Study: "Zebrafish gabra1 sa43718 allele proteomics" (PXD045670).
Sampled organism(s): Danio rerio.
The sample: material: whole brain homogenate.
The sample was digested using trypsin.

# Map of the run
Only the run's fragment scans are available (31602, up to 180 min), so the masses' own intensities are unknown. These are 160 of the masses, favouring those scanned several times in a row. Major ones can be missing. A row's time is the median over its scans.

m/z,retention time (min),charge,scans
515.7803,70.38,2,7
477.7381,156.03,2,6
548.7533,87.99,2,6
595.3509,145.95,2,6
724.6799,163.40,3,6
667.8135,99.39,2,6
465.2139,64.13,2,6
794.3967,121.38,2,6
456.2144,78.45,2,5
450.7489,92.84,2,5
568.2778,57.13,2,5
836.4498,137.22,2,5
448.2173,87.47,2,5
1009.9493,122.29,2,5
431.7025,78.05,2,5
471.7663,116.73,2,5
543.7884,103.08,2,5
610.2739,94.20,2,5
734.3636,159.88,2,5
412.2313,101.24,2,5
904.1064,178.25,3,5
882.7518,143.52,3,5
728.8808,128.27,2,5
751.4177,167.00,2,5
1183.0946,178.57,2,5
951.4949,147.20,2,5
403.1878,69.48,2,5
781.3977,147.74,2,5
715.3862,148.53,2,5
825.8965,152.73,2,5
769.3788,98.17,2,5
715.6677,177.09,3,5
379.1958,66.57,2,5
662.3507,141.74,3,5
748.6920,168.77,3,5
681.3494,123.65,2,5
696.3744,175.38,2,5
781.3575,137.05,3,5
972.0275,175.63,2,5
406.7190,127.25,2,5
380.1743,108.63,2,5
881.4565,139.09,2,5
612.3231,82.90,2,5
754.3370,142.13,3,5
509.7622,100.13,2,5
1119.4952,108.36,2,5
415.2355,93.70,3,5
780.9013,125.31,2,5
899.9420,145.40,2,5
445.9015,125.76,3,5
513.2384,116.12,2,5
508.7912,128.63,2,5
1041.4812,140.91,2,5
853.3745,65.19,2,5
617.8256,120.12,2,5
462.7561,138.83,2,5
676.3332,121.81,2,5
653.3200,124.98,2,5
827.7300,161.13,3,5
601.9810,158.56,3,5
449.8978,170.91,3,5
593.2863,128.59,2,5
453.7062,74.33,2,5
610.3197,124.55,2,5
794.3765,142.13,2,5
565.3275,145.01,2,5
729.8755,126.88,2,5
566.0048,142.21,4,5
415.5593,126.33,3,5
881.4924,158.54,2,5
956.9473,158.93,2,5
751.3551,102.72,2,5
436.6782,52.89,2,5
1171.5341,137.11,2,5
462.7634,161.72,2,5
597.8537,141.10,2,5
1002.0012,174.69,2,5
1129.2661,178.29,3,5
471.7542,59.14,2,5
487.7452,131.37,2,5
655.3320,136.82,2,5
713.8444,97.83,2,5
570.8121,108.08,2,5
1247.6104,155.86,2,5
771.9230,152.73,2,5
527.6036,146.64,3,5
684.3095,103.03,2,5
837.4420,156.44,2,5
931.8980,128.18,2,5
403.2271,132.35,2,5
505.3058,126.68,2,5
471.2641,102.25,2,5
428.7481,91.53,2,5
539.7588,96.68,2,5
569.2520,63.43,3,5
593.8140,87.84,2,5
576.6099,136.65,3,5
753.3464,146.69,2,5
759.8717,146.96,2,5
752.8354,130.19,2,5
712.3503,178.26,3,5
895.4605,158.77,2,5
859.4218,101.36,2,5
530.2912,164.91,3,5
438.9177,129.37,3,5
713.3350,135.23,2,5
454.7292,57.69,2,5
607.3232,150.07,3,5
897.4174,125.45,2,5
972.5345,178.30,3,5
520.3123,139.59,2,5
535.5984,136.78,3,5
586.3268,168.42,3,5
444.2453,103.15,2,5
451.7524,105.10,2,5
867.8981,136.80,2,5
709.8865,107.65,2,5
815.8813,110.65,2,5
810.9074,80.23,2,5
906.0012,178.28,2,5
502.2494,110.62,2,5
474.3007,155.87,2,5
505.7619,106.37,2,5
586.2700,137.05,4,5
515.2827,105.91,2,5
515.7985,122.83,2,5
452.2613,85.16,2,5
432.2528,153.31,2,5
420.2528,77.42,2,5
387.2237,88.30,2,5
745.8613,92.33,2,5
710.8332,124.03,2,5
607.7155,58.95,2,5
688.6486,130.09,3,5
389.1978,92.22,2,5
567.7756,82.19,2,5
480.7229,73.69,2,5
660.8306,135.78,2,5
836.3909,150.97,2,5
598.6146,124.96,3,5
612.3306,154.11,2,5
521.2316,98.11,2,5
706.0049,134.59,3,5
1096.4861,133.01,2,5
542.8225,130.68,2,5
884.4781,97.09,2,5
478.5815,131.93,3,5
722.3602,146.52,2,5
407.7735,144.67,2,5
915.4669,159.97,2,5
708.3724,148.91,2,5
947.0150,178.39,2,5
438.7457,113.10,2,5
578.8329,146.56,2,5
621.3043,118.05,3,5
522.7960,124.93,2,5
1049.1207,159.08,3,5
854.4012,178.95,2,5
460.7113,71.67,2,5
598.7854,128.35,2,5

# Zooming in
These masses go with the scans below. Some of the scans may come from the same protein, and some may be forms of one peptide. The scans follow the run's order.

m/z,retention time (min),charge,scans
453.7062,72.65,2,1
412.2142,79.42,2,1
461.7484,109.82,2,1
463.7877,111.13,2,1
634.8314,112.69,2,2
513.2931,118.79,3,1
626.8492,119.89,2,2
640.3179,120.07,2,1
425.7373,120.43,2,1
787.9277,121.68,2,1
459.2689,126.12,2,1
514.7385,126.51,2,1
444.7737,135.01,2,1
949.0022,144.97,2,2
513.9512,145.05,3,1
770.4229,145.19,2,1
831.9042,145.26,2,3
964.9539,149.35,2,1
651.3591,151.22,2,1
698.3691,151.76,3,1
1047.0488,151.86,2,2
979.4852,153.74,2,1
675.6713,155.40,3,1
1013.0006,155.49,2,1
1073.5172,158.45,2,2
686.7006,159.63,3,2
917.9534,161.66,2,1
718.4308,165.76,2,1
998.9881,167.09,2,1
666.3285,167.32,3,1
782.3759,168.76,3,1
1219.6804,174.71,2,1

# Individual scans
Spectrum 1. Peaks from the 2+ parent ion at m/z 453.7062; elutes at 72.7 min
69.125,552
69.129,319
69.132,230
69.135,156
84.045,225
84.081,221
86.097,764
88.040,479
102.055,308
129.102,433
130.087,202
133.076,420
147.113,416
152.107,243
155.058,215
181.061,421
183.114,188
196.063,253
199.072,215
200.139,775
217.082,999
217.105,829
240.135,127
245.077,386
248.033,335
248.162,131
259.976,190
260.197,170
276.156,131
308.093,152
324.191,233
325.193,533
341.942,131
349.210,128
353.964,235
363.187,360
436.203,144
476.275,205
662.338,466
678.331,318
Proposed peptides:
* DEGELSEK (very strong)
Source protein: Titin isoform X1 (ttn.1, A0AC58GHJ4)
Fragment ions:
  147.11 y1
  276.16 y2
  363.19 y3
  476.28 y4
  662.34 y6
  245.08 b2
  129.10 y1-H2O
  130.09 y1-NH3
  88.04 a1
  217.08 a2
  84.05 Imm-E-H2O
  84.08 Imm-K-NH3
  86.10 Imm-L/I
  102.06 Imm-E

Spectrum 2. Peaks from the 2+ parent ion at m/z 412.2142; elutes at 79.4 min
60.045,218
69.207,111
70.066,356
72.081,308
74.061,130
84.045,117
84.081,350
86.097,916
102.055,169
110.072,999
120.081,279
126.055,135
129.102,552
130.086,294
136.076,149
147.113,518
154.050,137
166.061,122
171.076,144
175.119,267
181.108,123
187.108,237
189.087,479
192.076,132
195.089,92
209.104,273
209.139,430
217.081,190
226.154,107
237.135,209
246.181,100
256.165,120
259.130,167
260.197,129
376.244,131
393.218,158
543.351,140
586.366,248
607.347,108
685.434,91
Proposed peptides:
* SETIM[+15.9949]VK (very strong)
Source protein: Titin isoform X1 (ttn.1, A0AC58GHJ4)
Fragment ions:
  147.11 y1
  246.18 y2
  393.22 y3
  607.35 y5
  217.08 b2
  129.10 y1-H2O
  130.09 y1-NH3
  543.35 y5-CH4SO
  60.05 a1
  189.09 a2
  72.08 Imm-V
  74.06 Imm-T
  84.05 Imm-E-H2O
  84.08 Imm-K-NH3
  86.10 Imm-L/I
  102.06 Imm-E

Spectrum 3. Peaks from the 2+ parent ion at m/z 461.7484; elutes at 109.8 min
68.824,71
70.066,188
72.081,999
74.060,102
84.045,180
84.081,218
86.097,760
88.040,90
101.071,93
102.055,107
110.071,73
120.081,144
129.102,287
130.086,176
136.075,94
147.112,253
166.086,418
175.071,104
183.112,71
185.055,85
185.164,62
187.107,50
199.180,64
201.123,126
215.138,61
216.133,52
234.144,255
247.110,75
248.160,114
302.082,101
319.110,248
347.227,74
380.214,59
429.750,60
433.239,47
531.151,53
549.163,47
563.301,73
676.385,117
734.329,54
Proposed peptides:
* VM[+15.9949]LTDVTK (strong)
* M[+15.9949]VLESISK (very weak)
Source protein: Titin isoform X1 (ttn.1, A0AC58GHJ4)
Fragment ions, taking the likeliest candidate:
  147.11 y1
  248.16 y2
  347.23 y3
  563.30 y5
  676.39 y6
  247.11 b2
  129.10 y1-H2O
  130.09 y1-NH3
  183.11 b2-CH4SO
  429.75 precursor-CH4SO++
  201.12 int(VT)
  215.14 int(LT)
  72.08 Imm-V
  74.06 Imm-T
  84.08 Imm-K-NH3
  86.10 Imm-L/I
  88.04 Imm-D

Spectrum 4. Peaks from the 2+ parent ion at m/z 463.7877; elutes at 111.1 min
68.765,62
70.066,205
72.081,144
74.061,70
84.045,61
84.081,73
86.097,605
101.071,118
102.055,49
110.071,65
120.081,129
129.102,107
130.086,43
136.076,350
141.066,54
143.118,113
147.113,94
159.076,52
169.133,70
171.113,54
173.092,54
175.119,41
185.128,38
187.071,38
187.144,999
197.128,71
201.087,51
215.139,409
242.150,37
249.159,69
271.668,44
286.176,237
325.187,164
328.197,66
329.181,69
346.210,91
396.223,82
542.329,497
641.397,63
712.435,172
Proposed peptides:
* TLAVPVQAK (very strong)
Source protein: Titin isoform X1 (ttn.1, A0AC58GHJ4)
Fragment ions:
  147.11 y1
  346.21 y3
  542.33 y5
  271.67 y5++
  641.40 y6
  712.44 y7
  215.14 b2
  286.18 b3
  129.10 y1-H2O
  130.09 y1-NH3
  328.20 y3-H2O
  329.18 y3-NH3
  197.13 b2-H2O
  74.06 a1
  187.14 a2
  143.12 int(AV-CO)
  171.11 int(AV)
  185.13 int(LA)
  325.19 int(PVQ)
  396.22 int(PVQA)
  70.07 Imm-P
  72.08 Imm-V
  84.05 Imm-Q-NH3
  84.08 Imm-K-NH3
  86.10 Imm-L/I
  101.07 Imm-Q

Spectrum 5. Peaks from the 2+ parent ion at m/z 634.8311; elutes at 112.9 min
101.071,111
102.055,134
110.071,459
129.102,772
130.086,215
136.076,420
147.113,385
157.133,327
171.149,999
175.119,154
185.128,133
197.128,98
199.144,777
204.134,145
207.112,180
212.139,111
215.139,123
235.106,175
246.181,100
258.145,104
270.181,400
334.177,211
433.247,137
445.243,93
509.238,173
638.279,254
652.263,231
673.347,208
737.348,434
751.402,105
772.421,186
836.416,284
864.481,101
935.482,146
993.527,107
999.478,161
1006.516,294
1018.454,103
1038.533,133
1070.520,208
Proposed peptides:
* VVAYVVEM[+15.9949]QSK (very strong)
Source protein: Titin isoform X1 (ttn.1, A0AC58GHJ4)
Fragment ions:
  147.11 y1
  509.24 y4
  638.28 y5
  737.35 y6
  836.42 y7
  999.48 y8
  1070.52 y9
  199.14 b2
  270.18 b3
  433.25 b4
  129.10 y1-H2O
  130.09 y1-NH3
  673.35 y6-CH4SO
  772.42 y7-CH4SO
  935.48 y8-CH4SO
  1006.52 y9-CH4SO
  171.15 a2
  207.11 int(AY-CO)
  235.11 int(AY)
  334.18 int(VAY)
  101.07 Imm-Q
  102.06 Imm-E
  136.08 Imm-Y

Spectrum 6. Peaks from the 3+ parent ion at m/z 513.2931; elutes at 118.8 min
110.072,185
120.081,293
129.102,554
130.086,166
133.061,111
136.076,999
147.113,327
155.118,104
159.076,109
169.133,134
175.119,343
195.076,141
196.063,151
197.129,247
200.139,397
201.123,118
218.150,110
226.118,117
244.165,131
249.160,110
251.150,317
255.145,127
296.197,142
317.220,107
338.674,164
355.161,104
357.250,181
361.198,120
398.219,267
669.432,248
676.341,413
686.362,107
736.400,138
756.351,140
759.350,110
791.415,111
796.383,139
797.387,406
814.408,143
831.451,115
Proposed peptides:
* GKSEPQELGVPVVAK (strong)
Source protein: Titin isoform X1 (ttn.1, A0AC58GHJ4)
Fragment ions:
  147.11 y1
  218.15 y2
  317.22 y3
  669.43 y7
  756.35 b7
  129.10 y1-H2O
  130.09 y1-NH3
  200.14 y2-H2O
  201.12 y2-NH3
  255.15 b3-H2O

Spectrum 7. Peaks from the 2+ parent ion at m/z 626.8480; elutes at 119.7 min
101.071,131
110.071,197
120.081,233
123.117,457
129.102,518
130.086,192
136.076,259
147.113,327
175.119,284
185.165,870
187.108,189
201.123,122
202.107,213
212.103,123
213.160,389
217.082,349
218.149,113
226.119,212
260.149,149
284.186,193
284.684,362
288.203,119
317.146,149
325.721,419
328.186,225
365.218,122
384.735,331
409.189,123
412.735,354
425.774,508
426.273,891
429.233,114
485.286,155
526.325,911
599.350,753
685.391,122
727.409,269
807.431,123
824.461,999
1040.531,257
Proposed peptides:
* VLDTPGAPQNLK (very strong)
Source protein: Titin isoform X1 (ttn.1, A0AC58GHJ4)
Fragment ions:
  147.11 y1
  599.35 y5
  727.41 y7
  824.46 y8
  412.74 y8++
  1040.53 y10
  213.16 b2
  328.19 b3
  429.23 b4
  129.10 y1-H2O
  130.09 y1-NH3
  807.43 y8-NH3
  185.17 a2
  226.12 int(PGA)
  101.07 Imm-Q

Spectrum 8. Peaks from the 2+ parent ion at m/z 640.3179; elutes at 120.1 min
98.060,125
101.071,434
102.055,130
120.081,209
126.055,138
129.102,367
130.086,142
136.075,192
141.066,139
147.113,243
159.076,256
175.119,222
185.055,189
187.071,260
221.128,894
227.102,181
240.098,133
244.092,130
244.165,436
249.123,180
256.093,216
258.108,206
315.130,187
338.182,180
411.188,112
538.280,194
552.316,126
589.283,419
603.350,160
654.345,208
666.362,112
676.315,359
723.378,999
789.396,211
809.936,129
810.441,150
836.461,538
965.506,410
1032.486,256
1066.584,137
Proposed peptides:
* GEQELGNTIYR (very strong)
Source protein: Titin isoform X1 (ttn.1, A0AC58GHJ4)
Fragment ions:
  175.12 y1
  338.18 y2
  552.32 y4
  666.36 y5
  723.38 y6
  836.46 y7
  965.51 y8
  187.07 b2
  315.13 b3
  538.28 y9-H2O++
  159.08 a2
  101.07 Imm-Q
  102.06 Imm-E
  136.08 Imm-Y
Likely also present: TFDQLSPEESK/2 at m/z 640.80, with y1 147.11, b2 249.12, y5 589.28, y6 676.32, y7 789.40, y9 1032.49

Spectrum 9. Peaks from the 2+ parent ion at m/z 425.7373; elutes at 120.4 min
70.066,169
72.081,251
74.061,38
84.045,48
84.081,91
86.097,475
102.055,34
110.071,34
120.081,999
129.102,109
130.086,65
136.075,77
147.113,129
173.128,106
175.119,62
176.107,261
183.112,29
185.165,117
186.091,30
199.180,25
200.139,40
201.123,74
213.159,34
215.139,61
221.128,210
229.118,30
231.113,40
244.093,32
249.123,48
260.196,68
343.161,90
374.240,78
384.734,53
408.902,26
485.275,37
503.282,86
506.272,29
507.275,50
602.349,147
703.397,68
Proposed peptides:
* FTVENLK (very strong)
Source protein: Titin isoform X1 (ttn.1, A0AC58GHJ4)
Fragment ions:
  147.11 y1
  260.20 y2
  374.24 y3
  503.28 y4
  602.35 y5
  703.40 y6
  249.12 b2
  129.10 y1-H2O
  130.09 y1-NH3
  485.28 y4-H2O
  231.11 b2-H2O
  221.13 a2
  173.13 int(TV-CO)
  183.11 int(TV-H2O)
  201.12 int(TV)
  229.12 int(VE)
  244.09 int(EN)
  343.16 int(VEN)
  72.08 Imm-V
  74.06 Imm-T
  84.05 Imm-E-H2O
  84.08 Imm-K-NH3
  86.10 Imm-L/I
  102.06 Imm-E
  120.08 Imm-F

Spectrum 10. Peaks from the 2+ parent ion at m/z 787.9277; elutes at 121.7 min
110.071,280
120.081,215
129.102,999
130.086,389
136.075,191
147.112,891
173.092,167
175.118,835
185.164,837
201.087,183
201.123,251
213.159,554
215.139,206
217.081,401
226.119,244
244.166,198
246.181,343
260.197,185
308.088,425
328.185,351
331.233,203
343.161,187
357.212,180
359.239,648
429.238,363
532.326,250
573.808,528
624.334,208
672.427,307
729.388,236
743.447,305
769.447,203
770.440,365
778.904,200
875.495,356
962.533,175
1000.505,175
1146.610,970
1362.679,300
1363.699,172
Proposed peptides:
* VLDTPSSPQKFEVK (very strong)
Source protein: Titin isoform X1 (ttn.1, A0AC58GHJ4)
Fragment ions:
  147.11 y1
  246.18 y2
  875.50 y7
  962.53 y8
  1146.61 y10
  573.81 y10++
  624.33 y11++
  1362.68 y12
  213.16 b2
  328.19 b3
  429.24 b4
  129.10 y1-H2O
  130.09 y1-NH3
  357.21 y3-H2O
  729.39 y13-H2O++
  185.16 a2
  217.08 int(DT)
  226.12 int(PQ)
  120.08 Imm-F

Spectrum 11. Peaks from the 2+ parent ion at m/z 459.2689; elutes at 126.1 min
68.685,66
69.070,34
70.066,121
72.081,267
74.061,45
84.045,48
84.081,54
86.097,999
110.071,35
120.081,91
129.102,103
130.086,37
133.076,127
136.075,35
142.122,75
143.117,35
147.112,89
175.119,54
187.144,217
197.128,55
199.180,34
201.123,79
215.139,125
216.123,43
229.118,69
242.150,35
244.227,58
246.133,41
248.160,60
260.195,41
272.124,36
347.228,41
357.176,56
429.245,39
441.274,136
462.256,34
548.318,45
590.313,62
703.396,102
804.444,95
Proposed peptides:
* ITLQDVTK (very strong)
Source protein: Titin isoform X1 (ttn.1, A0AC58GHJ4)
Fragment ions:
  147.11 y1
  248.16 y2
  347.23 y3
  462.26 y4
  590.31 y5
  703.40 y6
  804.44 y7
  215.14 b2
  129.10 y1-H2O
  130.09 y1-NH3
  197.13 b2-H2O
  187.14 a2
  201.12 int(VT)
  242.15 int(LQ)
  357.18 int(LQD)
  72.08 Imm-V
  74.06 Imm-T
  84.05 Imm-Q-NH3
  84.08 Imm-K-NH3
  86.10 Imm-L/I

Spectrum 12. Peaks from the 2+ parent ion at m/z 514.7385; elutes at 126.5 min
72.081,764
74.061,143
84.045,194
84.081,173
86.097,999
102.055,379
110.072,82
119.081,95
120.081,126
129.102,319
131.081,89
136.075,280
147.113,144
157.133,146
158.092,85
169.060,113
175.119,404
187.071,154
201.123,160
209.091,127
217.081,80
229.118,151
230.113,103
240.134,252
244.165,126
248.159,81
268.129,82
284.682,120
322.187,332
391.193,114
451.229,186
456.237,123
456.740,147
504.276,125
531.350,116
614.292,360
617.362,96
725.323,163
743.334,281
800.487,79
Proposed peptides:
* EGVEYEFR (very strong)
Source protein: Titin isoform X1 (ttn.1, A0AC58GHJ4)
Fragment ions:
  175.12 y1
  322.19 y2
  451.23 y3
  614.29 y4
  743.33 y5
  187.07 b2
  158.09 y1-NH3
  725.32 y5-H2O
  169.06 b2-H2O
  268.13 b3-H2O
  102.06 a1
  201.12 int(VE-CO)
  229.12 int(VE)
  72.08 Imm-V
  84.05 Imm-E-H2O
  120.08 Imm-F
  136.08 Imm-Y

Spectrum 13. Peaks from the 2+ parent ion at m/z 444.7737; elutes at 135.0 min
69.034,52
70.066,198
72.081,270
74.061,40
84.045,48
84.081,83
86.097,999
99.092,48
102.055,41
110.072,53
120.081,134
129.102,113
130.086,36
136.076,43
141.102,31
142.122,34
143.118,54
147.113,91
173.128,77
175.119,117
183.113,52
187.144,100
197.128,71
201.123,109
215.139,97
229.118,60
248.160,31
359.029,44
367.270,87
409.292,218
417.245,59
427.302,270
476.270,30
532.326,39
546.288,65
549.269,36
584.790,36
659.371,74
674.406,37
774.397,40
Proposed peptides:
* ITLVDVTK (strong)
Source protein: Titin isoform X1 (ttn.1, A0AC58GHJ4)
Fragment ions:
  147.11 y1
  248.16 y2
  674.41 y6
  215.14 b2
  129.10 y1-H2O
  130.09 y1-NH3
  197.13 b2-H2O
  187.14 a2
  173.13 int(VT-CO)
  183.11 int(VT-H2O)
  201.12 int(VT)
  72.08 Imm-V
  74.06 Imm-T
  84.08 Imm-K-NH3
  86.10 Imm-L/I

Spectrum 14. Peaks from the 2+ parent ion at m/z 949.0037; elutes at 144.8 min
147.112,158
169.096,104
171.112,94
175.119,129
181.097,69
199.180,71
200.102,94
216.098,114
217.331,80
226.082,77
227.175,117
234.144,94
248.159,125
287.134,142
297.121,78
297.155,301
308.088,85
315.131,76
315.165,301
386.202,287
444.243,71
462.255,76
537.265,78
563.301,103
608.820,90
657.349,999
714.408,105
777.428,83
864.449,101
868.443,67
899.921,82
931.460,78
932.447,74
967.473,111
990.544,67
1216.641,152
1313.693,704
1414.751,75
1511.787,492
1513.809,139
Proposed peptides:
* VSQAPTPPENVTITDVTK (very strong)
Source protein: Titin isoform X1 (ttn.1, A0AC58GHJ4)
Fragment ions:
  147.11 y1
  248.16 y2
  462.26 y4
  563.30 y5
  777.43 y7
  990.54 y9
  1216.64 y11
  608.82 y11++
  1313.69 y12
  657.35 y12++
  1414.75 y13
  1511.79 y14
  315.17 b3
  386.20 b4
  444.24 y4-H2O
  169.10 b2-H2O
  297.16 b3-H2O
  200.10 int(QA)
  216.10 int(SQ)
  287.13 int(SQA)
  537.27 int(PPENV)

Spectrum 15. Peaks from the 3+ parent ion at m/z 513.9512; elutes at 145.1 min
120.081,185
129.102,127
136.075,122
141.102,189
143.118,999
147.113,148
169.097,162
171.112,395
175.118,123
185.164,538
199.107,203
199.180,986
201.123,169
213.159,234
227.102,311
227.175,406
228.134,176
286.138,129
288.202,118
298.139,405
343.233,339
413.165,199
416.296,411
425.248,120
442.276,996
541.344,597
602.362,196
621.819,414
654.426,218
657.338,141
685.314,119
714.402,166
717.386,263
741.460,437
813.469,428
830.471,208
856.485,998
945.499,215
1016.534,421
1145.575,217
Proposed peptides:
* LIAPEADLDADLRK (very strong)
Source protein: Titin isoform X1 (ttn.1, A0AC58GHJ4)
Fragment ions:
  147.11 y1
  416.30 y3
  602.36 y5
  717.39 y6
  830.47 y7
  945.50 y8
  1016.53 y9
  1145.58 y10
  621.82 y11++
  657.34 y12++
  227.18 b2
  129.10 y1-H2O
  199.18 a2
  298.14 int(APE)
  413.17 int(PEAD)
Likely also present: AVDSLVPIGR/2 at m/z 513.80, with b2 171.11, y1 175.12, b3 286.14, y4 442.28, y5 541.34, y6 654.43, y7 741.46, y8 856.49

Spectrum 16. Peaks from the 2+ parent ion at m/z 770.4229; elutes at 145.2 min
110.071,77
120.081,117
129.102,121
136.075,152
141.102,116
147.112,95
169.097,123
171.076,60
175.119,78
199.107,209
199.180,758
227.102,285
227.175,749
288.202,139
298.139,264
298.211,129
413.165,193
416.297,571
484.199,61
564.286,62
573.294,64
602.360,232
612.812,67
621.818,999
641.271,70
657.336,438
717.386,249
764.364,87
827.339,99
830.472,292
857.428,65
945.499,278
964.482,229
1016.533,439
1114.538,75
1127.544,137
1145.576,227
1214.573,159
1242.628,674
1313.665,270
Same neutral mass as scan 15, at another charge and at about the same time. Recurring here: that scan's y5, y6, y7, y8, y9, y10, y11++ and y12++.
Proposed peptides:
* LIAPEADLDADLRK (very strong)
Source protein: Titin isoform X1 (ttn.1, A0AC58GHJ4)
Fragment ions:
  147.11 y1
  416.30 y3
  602.36 y5
  717.39 y6
  830.47 y7
  945.50 y8
  1016.53 y9
  1145.58 y10
  573.29 y10++
  1242.63 y11
  621.82 y11++
  1313.67 y12
  657.34 y12++
  227.18 b2
  298.21 b3
  129.10 y1-H2O
  564.29 y10-H2O++
  612.81 y11-H2O++
  199.18 a2
  141.10 int(AP-CO)
  169.10 int(AP)
  199.11 int(PE-CO)
  227.10 int(PE)
  298.14 int(APE)
  413.17 int(PEAD)
  641.27 int(PEADLD)

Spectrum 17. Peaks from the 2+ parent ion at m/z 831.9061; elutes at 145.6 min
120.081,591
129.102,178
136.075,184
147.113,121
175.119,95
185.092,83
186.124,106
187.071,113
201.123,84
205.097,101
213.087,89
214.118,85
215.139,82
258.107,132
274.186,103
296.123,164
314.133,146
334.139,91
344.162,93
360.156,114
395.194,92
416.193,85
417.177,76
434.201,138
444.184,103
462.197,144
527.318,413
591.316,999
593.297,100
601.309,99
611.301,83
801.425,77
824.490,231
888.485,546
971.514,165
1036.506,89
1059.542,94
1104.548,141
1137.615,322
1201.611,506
Proposed peptides:
* AGFGEPSEPSIPVM[+15.9949]TK (strong)
Source protein: Titin isoform X1 (ttn.1, A0AC58GHJ4)
Fragment ions:
  147.11 y1
  395.19 y3
  591.32 y5
  888.49 y8
  1201.61 y11
  601.31 y11++
  462.20 b5
  129.10 y1-H2O
  527.32 y5-CH4SO
  824.49 y8-CH4SO
  1137.62 y11-CH4SO
  444.18 b5-H2O
  434.20 a5
  185.09 int(PS)
  187.07 int(GE)
  201.12 int(SI)
  205.10 int(GF)
  296.12 int(EPS-H2O)
  314.13 int(EPS)
  334.14 int(FGE)
  344.16 int(PVM[+15.9949])
  611.30 int(PSEPSI)
  120.08 Imm-F

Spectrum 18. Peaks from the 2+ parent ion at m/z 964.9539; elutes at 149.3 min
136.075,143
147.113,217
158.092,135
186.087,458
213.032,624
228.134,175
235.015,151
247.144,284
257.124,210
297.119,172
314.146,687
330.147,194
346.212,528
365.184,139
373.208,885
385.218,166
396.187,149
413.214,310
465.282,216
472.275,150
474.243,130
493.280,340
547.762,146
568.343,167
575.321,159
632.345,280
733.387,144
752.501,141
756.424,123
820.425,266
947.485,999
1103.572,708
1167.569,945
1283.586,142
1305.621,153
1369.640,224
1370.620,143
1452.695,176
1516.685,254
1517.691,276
Proposed peptides:
* NAAGVFSDPSYSTGPIM[+15.9949]AK (very strong)
Source protein: Titin isoform X1 (ttn.1, A0AC58GHJ4)
Fragment ions:
  147.11 y1
  365.18 y3
  575.32 y5
  632.35 y6
  733.39 y7
  820.43 y8
  1167.57 y11
  1369.64 y13
  1516.69 y14
  186.09 b2
  257.12 b3
  314.15 b4
  413.21 b5
  568.34 y6-CH4SO
  756.42 y8-CH4SO
  1103.57 y11-CH4SO
  1452.70 y14-CH4SO
  297.12 b4-NH3
  396.19 b5-NH3
  158.09 a2
  385.22 a5
  228.13 int(AGV)
  247.14 int(VF)
  136.08 Imm-Y
  1517.69 y14 M+1

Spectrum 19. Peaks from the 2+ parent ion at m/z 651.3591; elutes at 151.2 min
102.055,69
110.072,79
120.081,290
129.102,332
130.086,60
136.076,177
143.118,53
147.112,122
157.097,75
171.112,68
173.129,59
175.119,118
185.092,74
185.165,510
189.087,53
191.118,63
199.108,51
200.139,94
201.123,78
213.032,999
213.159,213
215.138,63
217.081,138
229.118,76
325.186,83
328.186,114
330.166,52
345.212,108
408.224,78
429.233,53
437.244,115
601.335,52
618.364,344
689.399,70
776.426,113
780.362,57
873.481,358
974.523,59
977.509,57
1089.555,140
Proposed peptides:
* VLDTPSAPLNFK (very strong)
Source protein: Titin isoform X1 (ttn.1, A0AC58GHJ4)
Fragment ions:
  147.11 y1
  408.22 y3
  618.36 y5
  689.40 y6
  776.43 y7
  873.48 y8
  437.24 y8++
  974.52 y9
  1089.56 y10
  213.16 b2
  328.19 b3
  429.23 b4
  129.10 y1-H2O
  130.09 y1-NH3
  601.34 y5-NH3
  185.17 a2
  157.10 int(PS-CO)
  171.11 int(TP-CO)
  185.09 int(PS)
  189.09 int(DT-CO)
  199.11 int(TP)
  201.12 int(LD-CO)
  217.08 int(DT)
  229.12 int(LD)
  325.19 int(PLN)
  330.17 int(LDT)
  120.08 Imm-F

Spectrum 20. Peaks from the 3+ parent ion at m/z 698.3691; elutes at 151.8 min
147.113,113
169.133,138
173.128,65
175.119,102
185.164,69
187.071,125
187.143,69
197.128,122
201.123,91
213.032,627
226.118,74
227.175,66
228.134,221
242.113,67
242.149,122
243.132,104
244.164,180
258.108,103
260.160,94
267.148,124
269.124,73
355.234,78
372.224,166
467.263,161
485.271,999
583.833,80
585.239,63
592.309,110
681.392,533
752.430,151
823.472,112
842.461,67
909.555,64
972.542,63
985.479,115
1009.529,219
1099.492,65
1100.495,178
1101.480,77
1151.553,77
Proposed peptides:
* INVSALNSEGVGEAAPVPGSPK (strong)
Source protein: Titin isoform X1 (ttn.1, A0AC58GHJ4)
Fragment ions:
  147.11 y1
  244.16 y2
  681.39 y7
  752.43 y8
  823.47 y9
  1009.53 y11
  228.13 b2
  485.27 b5
  467.26 b5-H2O
  169.13 int(PV-CO)
  187.07 int(EG)
  197.13 int(PV)
  242.11 int(PGS)
  258.11 int(GEA)

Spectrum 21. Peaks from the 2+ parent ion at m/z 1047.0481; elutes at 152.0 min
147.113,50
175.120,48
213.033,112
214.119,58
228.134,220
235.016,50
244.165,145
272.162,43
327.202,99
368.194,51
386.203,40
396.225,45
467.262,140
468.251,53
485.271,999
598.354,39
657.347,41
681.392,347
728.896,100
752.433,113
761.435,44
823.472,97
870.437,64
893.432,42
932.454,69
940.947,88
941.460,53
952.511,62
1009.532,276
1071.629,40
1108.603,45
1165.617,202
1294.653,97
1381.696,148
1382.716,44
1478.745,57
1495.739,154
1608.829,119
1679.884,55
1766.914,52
The same neutral mass as scan 20, at another charge and at about the same time. Shared peaks include that scan's b2, b5, y1, y2, y7, y8, y9 and y11.
Proposed peptides:
* INVSALNSEGVGEAAPVPGSPK (very strong)
Source protein: Titin isoform X1 (ttn.1, A0AC58GHJ4)
Fragment ions:
  147.11 y1
  244.17 y2
  681.39 y7
  752.43 y8
  823.47 y9
  952.51 y10
  1009.53 y11
  1108.60 y12
  1165.62 y13
  1294.65 y14
  1381.70 y15
  1495.74 y16
  228.13 b2
  327.20 b3
  485.27 b5
  598.35 b6
  1608.83 b17
  396.23 b4-H2O
  467.26 b5-H2O
  468.25 b5-NH3
  214.12 int(NV)
  272.16 int(SAL)
  386.20 int(SALN)

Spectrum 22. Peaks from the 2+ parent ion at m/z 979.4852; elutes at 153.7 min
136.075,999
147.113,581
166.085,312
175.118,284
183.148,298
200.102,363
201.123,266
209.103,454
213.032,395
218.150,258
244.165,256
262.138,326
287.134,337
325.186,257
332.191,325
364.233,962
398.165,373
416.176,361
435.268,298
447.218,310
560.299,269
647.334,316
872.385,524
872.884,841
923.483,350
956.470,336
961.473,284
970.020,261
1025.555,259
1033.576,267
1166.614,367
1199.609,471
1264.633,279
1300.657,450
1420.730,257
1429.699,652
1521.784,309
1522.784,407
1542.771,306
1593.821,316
Proposed peptides:
* ESAQIETSSSYTSLVIDK (strong)
Source protein: Titin isoform X1 (ttn.1, A0AC58GHJ4)
Fragment ions:
  147.11 y1
  262.14 y2
  1025.56 y9
  1199.61 y11
  1300.66 y12
  1429.70 y13
  1542.77 y14
  416.18 b4
  398.17 b4-H2O
  287.13 int(SAQ)
  136.08 Imm-Y
Likely also present: ILHATGVNGGIYLSIDNAK/2 at m/z 978.53, with y2 218.15, y3 332.19, b3 364.23, b4 435.27, y4 447.22, y5 560.30, y6 647.33, y8 923.48, b11 1033.58, y14 1420.73, y15 1521.78

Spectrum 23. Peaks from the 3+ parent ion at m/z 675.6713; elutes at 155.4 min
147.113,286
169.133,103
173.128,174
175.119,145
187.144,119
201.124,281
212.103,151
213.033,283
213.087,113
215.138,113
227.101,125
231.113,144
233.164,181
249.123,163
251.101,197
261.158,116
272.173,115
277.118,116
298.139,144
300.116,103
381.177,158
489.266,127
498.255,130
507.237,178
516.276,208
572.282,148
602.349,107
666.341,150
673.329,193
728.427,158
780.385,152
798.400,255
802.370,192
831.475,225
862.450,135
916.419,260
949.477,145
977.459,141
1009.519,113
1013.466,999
Proposed peptides:
* VPEATVSNLTPNETYSFR (strong)
Source protein: Titin isoform X1 (ttn.1, A0AC58GHJ4)
Fragment ions:
  175.12 y1
  572.28 y4
  673.33 y5
  802.37 y6
  916.42 y7
  1013.47 y8
  507.24 y8++
  498.26 b5
  798.40 b8
  666.34 b7-H2O
  780.39 b8-H2O
  169.13 a2
  298.14 int(PEA)

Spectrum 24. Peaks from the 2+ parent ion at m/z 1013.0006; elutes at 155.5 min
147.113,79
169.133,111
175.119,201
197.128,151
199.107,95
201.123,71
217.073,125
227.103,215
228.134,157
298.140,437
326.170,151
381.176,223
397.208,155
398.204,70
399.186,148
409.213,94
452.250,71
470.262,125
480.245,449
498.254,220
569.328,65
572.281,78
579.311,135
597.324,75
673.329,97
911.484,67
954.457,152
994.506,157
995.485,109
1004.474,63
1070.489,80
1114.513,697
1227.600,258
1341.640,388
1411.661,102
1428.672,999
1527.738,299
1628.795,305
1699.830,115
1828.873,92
The same neutral mass as scan 23, at another charge and at about the same time. The peaks in common include scan 23's b5, y1, y4 and y5.
Proposed peptides:
* VPEATVSNLTPNETYSFR (very strong)
Source protein: Titin isoform X1 (ttn.1, A0AC58GHJ4)
Fragment ions:
  175.12 y1
  572.28 y4
  673.33 y5
  1114.51 y9
  1227.60 y10
  1341.64 y11
  1428.67 y12
  1527.74 y13
  1628.80 y14
  1699.83 y15
  1828.87 y16
  197.13 b2
  326.17 b3
  397.21 b4
  498.25 b5
  597.32 b6
  911.48 b9
  1411.66 y12-NH3
  954.46 y17-H2O++
  480.25 b5-H2O
  579.31 b6-H2O
  169.13 a2
  470.26 a5
  569.33 a6
  1004.47 precursor-NH3++
  199.11 int(TP)
  201.12 int(TV)
  227.10 int(PE)
  228.13 int(NL)
  298.14 int(PEA)
  399.19 int(PEAT)

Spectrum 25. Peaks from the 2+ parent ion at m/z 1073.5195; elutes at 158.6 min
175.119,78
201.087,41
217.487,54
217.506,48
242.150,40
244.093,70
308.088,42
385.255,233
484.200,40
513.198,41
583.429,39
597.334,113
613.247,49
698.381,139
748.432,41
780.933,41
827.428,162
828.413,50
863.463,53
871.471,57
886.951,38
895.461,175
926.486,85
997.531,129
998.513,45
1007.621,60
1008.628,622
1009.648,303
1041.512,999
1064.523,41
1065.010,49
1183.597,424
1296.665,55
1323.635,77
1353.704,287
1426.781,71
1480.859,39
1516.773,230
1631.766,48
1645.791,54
Proposed peptides:
* VSAENEYGIGEAVETPDPIR (very strong)
Source protein: Titin isoform X1 (ttn.1, A0AC58GHJ4)
Fragment ions:
  175.12 y1
  385.26 y3
  597.33 y5
  698.38 y6
  827.43 y7
  926.49 y8
  997.53 y9
  1183.60 y11
  1296.67 y12
  1353.70 y13
  1516.77 y14
  1645.79 y15
  484.20 b5-NH3
  613.25 b6-NH3
  1064.52 precursor-H2O++
  1065.01 precursor-NH3++
  201.09 int(AE)
  244.09 int(EN)

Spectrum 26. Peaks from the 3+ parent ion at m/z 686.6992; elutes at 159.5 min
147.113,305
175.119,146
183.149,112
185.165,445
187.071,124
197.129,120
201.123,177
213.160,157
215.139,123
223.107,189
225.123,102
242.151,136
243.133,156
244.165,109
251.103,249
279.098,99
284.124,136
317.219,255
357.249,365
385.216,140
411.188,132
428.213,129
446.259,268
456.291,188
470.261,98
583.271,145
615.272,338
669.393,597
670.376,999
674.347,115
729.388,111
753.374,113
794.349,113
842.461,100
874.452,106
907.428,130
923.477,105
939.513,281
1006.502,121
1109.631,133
Proposed peptides:
* VLAENEHGVGLPADIADPLK (strong)
Source protein: Titin isoform X1 (ttn.1, A0AC58GHJ4)
Fragment ions:
  147.11 y1
  357.25 y3
  842.46 y8
  939.51 y9
  470.26 y9++
  923.48 y18++
  213.16 b2
  1006.50 b10
  185.17 a2
  284.12 int(PAD)
  428.21 int(LAEN)
  583.27 int(PADIAD)

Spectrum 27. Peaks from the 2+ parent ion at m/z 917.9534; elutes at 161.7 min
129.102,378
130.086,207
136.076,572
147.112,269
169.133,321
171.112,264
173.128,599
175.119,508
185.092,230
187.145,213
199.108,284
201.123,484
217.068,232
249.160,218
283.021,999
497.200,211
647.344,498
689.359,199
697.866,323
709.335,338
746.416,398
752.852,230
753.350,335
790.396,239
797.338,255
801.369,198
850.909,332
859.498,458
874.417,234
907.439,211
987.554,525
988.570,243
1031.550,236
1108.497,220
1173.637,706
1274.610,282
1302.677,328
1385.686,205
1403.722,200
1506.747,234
Proposed peptides:
* DTNTTEWQIVSTNVAR (very strong)
Source protein: Titin isoform X1 (ttn.1, A0AC58GHJ4)
Fragment ions:
  175.12 y1
  647.34 y6
  746.42 y7
  859.50 y8
  987.55 y9
  1173.64 y10
  1302.68 y11
  1403.72 y12

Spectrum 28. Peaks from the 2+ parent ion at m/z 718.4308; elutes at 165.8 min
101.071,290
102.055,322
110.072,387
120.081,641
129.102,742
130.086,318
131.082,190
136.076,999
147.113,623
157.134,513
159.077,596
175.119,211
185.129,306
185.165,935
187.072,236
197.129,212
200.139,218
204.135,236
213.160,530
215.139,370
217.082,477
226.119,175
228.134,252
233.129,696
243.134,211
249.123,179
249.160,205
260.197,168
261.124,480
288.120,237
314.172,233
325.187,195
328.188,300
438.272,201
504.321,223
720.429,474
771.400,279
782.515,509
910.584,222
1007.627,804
Proposed peptides:
* VLDTPGAPLNLVVK (strong)
Source protein: Titin isoform X1 (ttn.1, A0AC58GHJ4)
Fragment ions:
  147.11 y1
  782.52 y7
  910.58 y9
  1007.63 y10
  504.32 y10++
  213.16 b2
  328.19 b3
  129.10 y1-H2O
  130.09 y1-NH3
  185.17 a2
  226.12 int(PGA)
  325.19 int(PLN)
  438.27 int(PLNL)

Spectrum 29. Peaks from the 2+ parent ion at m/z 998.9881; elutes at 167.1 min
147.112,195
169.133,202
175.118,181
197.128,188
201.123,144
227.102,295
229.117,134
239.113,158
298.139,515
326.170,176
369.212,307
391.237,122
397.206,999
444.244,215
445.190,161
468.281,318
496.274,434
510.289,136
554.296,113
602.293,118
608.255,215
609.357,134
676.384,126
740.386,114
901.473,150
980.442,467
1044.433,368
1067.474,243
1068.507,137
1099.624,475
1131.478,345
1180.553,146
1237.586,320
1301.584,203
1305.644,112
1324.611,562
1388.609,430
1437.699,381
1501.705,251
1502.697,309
Proposed peptides:
* VPEAVISGLSPGEEYM[+15.9949]FR (very strong)
Source protein: Titin isoform X1 (ttn.1, A0AC58GHJ4)
Fragment ions:
  175.12 y1
  1044.43 y8
  1131.48 y9
  1301.58 y11
  1388.61 y12
  1501.71 y13
  197.13 b2
  326.17 b3
  397.21 b4
  496.27 b5
  609.36 b6
  980.44 y8-CH4SO
  1067.47 y9-CH4SO
  1180.55 y10-CH4SO
  1237.59 y11-CH4SO
  1324.61 y12-CH4SO
  1437.70 y13-CH4SO
  169.13 a2
  369.21 a4
  468.28 a5
  298.14 int(PEA)
  510.29 int(PEAVI)
  1502.70 y13 M+1

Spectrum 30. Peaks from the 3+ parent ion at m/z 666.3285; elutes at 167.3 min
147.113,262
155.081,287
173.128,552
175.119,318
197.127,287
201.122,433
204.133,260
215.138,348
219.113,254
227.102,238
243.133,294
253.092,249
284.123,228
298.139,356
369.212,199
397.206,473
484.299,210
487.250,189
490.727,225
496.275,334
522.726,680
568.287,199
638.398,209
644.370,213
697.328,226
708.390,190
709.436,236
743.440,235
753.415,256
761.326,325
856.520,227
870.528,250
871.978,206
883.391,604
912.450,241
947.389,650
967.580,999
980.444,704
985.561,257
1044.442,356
Same neutral mass as scan 29, in a different charge state and at about the same time. The peaks in common include that scan's b2, b4, b5, y1 and y8.
Proposed peptides:
* VPEAVISGLSPGEEYM[+15.9949]FR (strong)
Source protein: Titin isoform X1 (ttn.1, A0AC58GHJ4)
Fragment ions:
  175.12 y1
  761.33 y5
  947.39 y7
  1044.44 y8
  522.73 y8++
  197.13 b2
  397.21 b4
  496.28 b5
  753.42 b8
  568.29 y4-CH4SO
  697.33 y5-CH4SO
  883.39 y7-CH4SO
  980.44 y8-CH4SO
  490.73 y8-CH4SO++
  369.21 a4
  284.12 int(PGE)
  298.14 int(PEA)

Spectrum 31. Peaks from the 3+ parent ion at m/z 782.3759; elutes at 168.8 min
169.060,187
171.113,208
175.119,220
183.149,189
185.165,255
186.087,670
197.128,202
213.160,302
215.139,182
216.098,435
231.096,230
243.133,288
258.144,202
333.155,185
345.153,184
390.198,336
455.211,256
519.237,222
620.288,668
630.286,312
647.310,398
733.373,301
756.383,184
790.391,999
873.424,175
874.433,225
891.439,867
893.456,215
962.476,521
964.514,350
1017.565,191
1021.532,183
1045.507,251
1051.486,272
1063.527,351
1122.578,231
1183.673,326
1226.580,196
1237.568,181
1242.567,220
Proposed peptides:
* ANFTNVIETEYTATGLTENEK (very strong)
Source protein: Titin isoform X1 (ttn.1, A0AC58GHJ4)
Fragment ions:
  390.20 y3
  519.24 y4
  620.29 y5
  733.37 y6
  790.39 y7
  891.44 y8
  962.48 y9
  1063.53 y10
  1226.58 y11
  186.09 b2
  333.16 b3
  647.31 b6
  258.14 y2-H2O
  873.42 y8-H2O
  1045.51 y10-H2O
  169.06 b2-NH3
  630.29 b6-NH3
  171.11 int(GL)
  185.17 int(VI-CO)
  197.13 int(LT-H2O)
  213.16 int(VI)
  215.14 int(LT)
  216.10 int(TN)
  231.10 int(ET)
  243.13 int(IE)

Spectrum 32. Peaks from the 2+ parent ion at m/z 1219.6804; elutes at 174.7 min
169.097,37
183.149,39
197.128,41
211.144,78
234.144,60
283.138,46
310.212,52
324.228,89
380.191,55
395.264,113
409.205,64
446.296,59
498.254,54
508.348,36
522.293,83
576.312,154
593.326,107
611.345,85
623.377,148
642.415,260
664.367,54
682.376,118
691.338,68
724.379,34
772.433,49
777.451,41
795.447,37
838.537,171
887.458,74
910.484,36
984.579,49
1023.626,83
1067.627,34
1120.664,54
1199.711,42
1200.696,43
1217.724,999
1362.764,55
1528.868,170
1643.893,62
Proposed peptides:
* ASEPLLALDPVDPPGQPVPVLVSK (very strong)
Source protein: Titin isoform X1 (ttn.1, A0AC58GHJ4)
Fragment ions:
  234.14 y2
  446.30 y4
  642.42 y6
  838.54 y8
  1023.63 y10
  1120.66 y11
  1217.72 y12
  1528.87 y15
  1643.89 y16
  498.25 b5
  682.38 b7
  910.48 b9
  1199.71 y12-H2O
  1200.70 y12-NH3
  593.33 b6-H2O
  664.37 b7-H2O
  777.45 b8-H2O
  183.15 int(PL-CO)
  197.13 int(PV)
  211.14 int(PL)
  283.14 int(PGQ)
  310.21 int(PVL)
  324.23 int(PLL)
  380.19 int(PPGQ)
  395.26 int(PLLA)
  409.21 int(PVDP)
  508.35 int(PLLAL)
  576.31 int(PPGQPV)
  623.38 int(PLLALD)

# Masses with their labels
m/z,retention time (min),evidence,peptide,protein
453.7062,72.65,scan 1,DEGELSEK,ttn.1
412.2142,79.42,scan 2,SETIM[+15.9949]VK,ttn.1
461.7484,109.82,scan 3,VM[+15.9949]LTDVTK,ttn.1
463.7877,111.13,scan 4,TLAVPVQAK,ttn.1
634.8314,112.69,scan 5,VVAYVVEM[+15.9949]QSK,ttn.1
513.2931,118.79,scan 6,GKSEPQELGVPVVAK,ttn.1
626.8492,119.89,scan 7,VLDTPGAPQNLK,ttn.1
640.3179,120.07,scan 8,GEQELGNTIYR,ttn.1
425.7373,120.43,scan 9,FTVENLK,ttn.1
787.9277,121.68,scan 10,VLDTPSSPQKFEVK,ttn.1
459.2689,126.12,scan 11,ITLQDVTK,ttn.1
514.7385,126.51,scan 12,EGVEYEFR,ttn.1
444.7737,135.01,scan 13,ITLVDVTK,ttn.1
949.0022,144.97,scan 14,VSQAPTPPENVTITDVTK,ttn.1
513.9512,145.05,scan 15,LIAPEADLDADLRK,ttn.1
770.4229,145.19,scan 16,LIAPEADLDADLRK,ttn.1
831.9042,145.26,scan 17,AGFGEPSEPSIPVM[+15.9949]TK,ttn.1
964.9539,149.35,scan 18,NAAGVFSDPSYSTGPIM[+15.9949]AK,ttn.1
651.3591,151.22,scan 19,VLDTPSAPLNFK,ttn.1
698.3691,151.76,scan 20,INVSALNSEGVGEAAPVPGSPK,ttn.1
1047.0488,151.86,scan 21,INVSALNSEGVGEAAPVPGSPK,ttn.1
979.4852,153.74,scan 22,ESAQIETSSSYTSLVIDK,ttn.1
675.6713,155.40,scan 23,VPEATVSNLTPNETYSFR,ttn.1
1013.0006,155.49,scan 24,VPEATVSNLTPNETYSFR,ttn.1
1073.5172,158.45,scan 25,VSAENEYGIGEAVETPDPIR,ttn.1
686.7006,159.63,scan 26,VLAENEHGVGLPADIADPLK,ttn.1
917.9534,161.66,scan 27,DTNTTEWQIVSTNVAR,ttn.1
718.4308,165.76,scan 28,VLDTPGAPLNLVVK,ttn.1
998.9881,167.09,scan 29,VPEAVISGLSPGEEYM[+15.9949]FR,ttn.1
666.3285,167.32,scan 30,VPEAVISGLSPGEEYM[+15.9949]FR,ttn.1
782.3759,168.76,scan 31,ANFTNVIETEYTATGLTENEK,ttn.1
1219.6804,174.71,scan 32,ASEPLLALDPVDPPGQPVPVLVSK,ttn.1

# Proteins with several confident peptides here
- Scans 1, 2, 3, 4, 5, 6, 7, 8, 9, 10, 11, 12, 13, 14, 15, 16, 17, 18, 19, 20, 21, 22, 23, 24, 25, 26, 27, 28, 29, 30, 31 and 32: 28 peptides of Titin isoform X1 (ttn.1, A0AC58GHJ4). These scans cover residues 14961-14968, 14975-14990, 15264-15301, 15670-15693, 16154-16175, 16180-16193, 16273-16284, 16380-16387, 16405-16415, 16428-16445, 16813-16833, 16842-16860, 16905-16915, 17242-17248, 17329-17346, 17367-17385, 17451-17470, 17560-17568, 18405-18412, 18456-18469, 18563-18570, 19538-19551, 19645-19652, 19693-19710, 19718-19732 and 19871-19886 of its 27553 residues.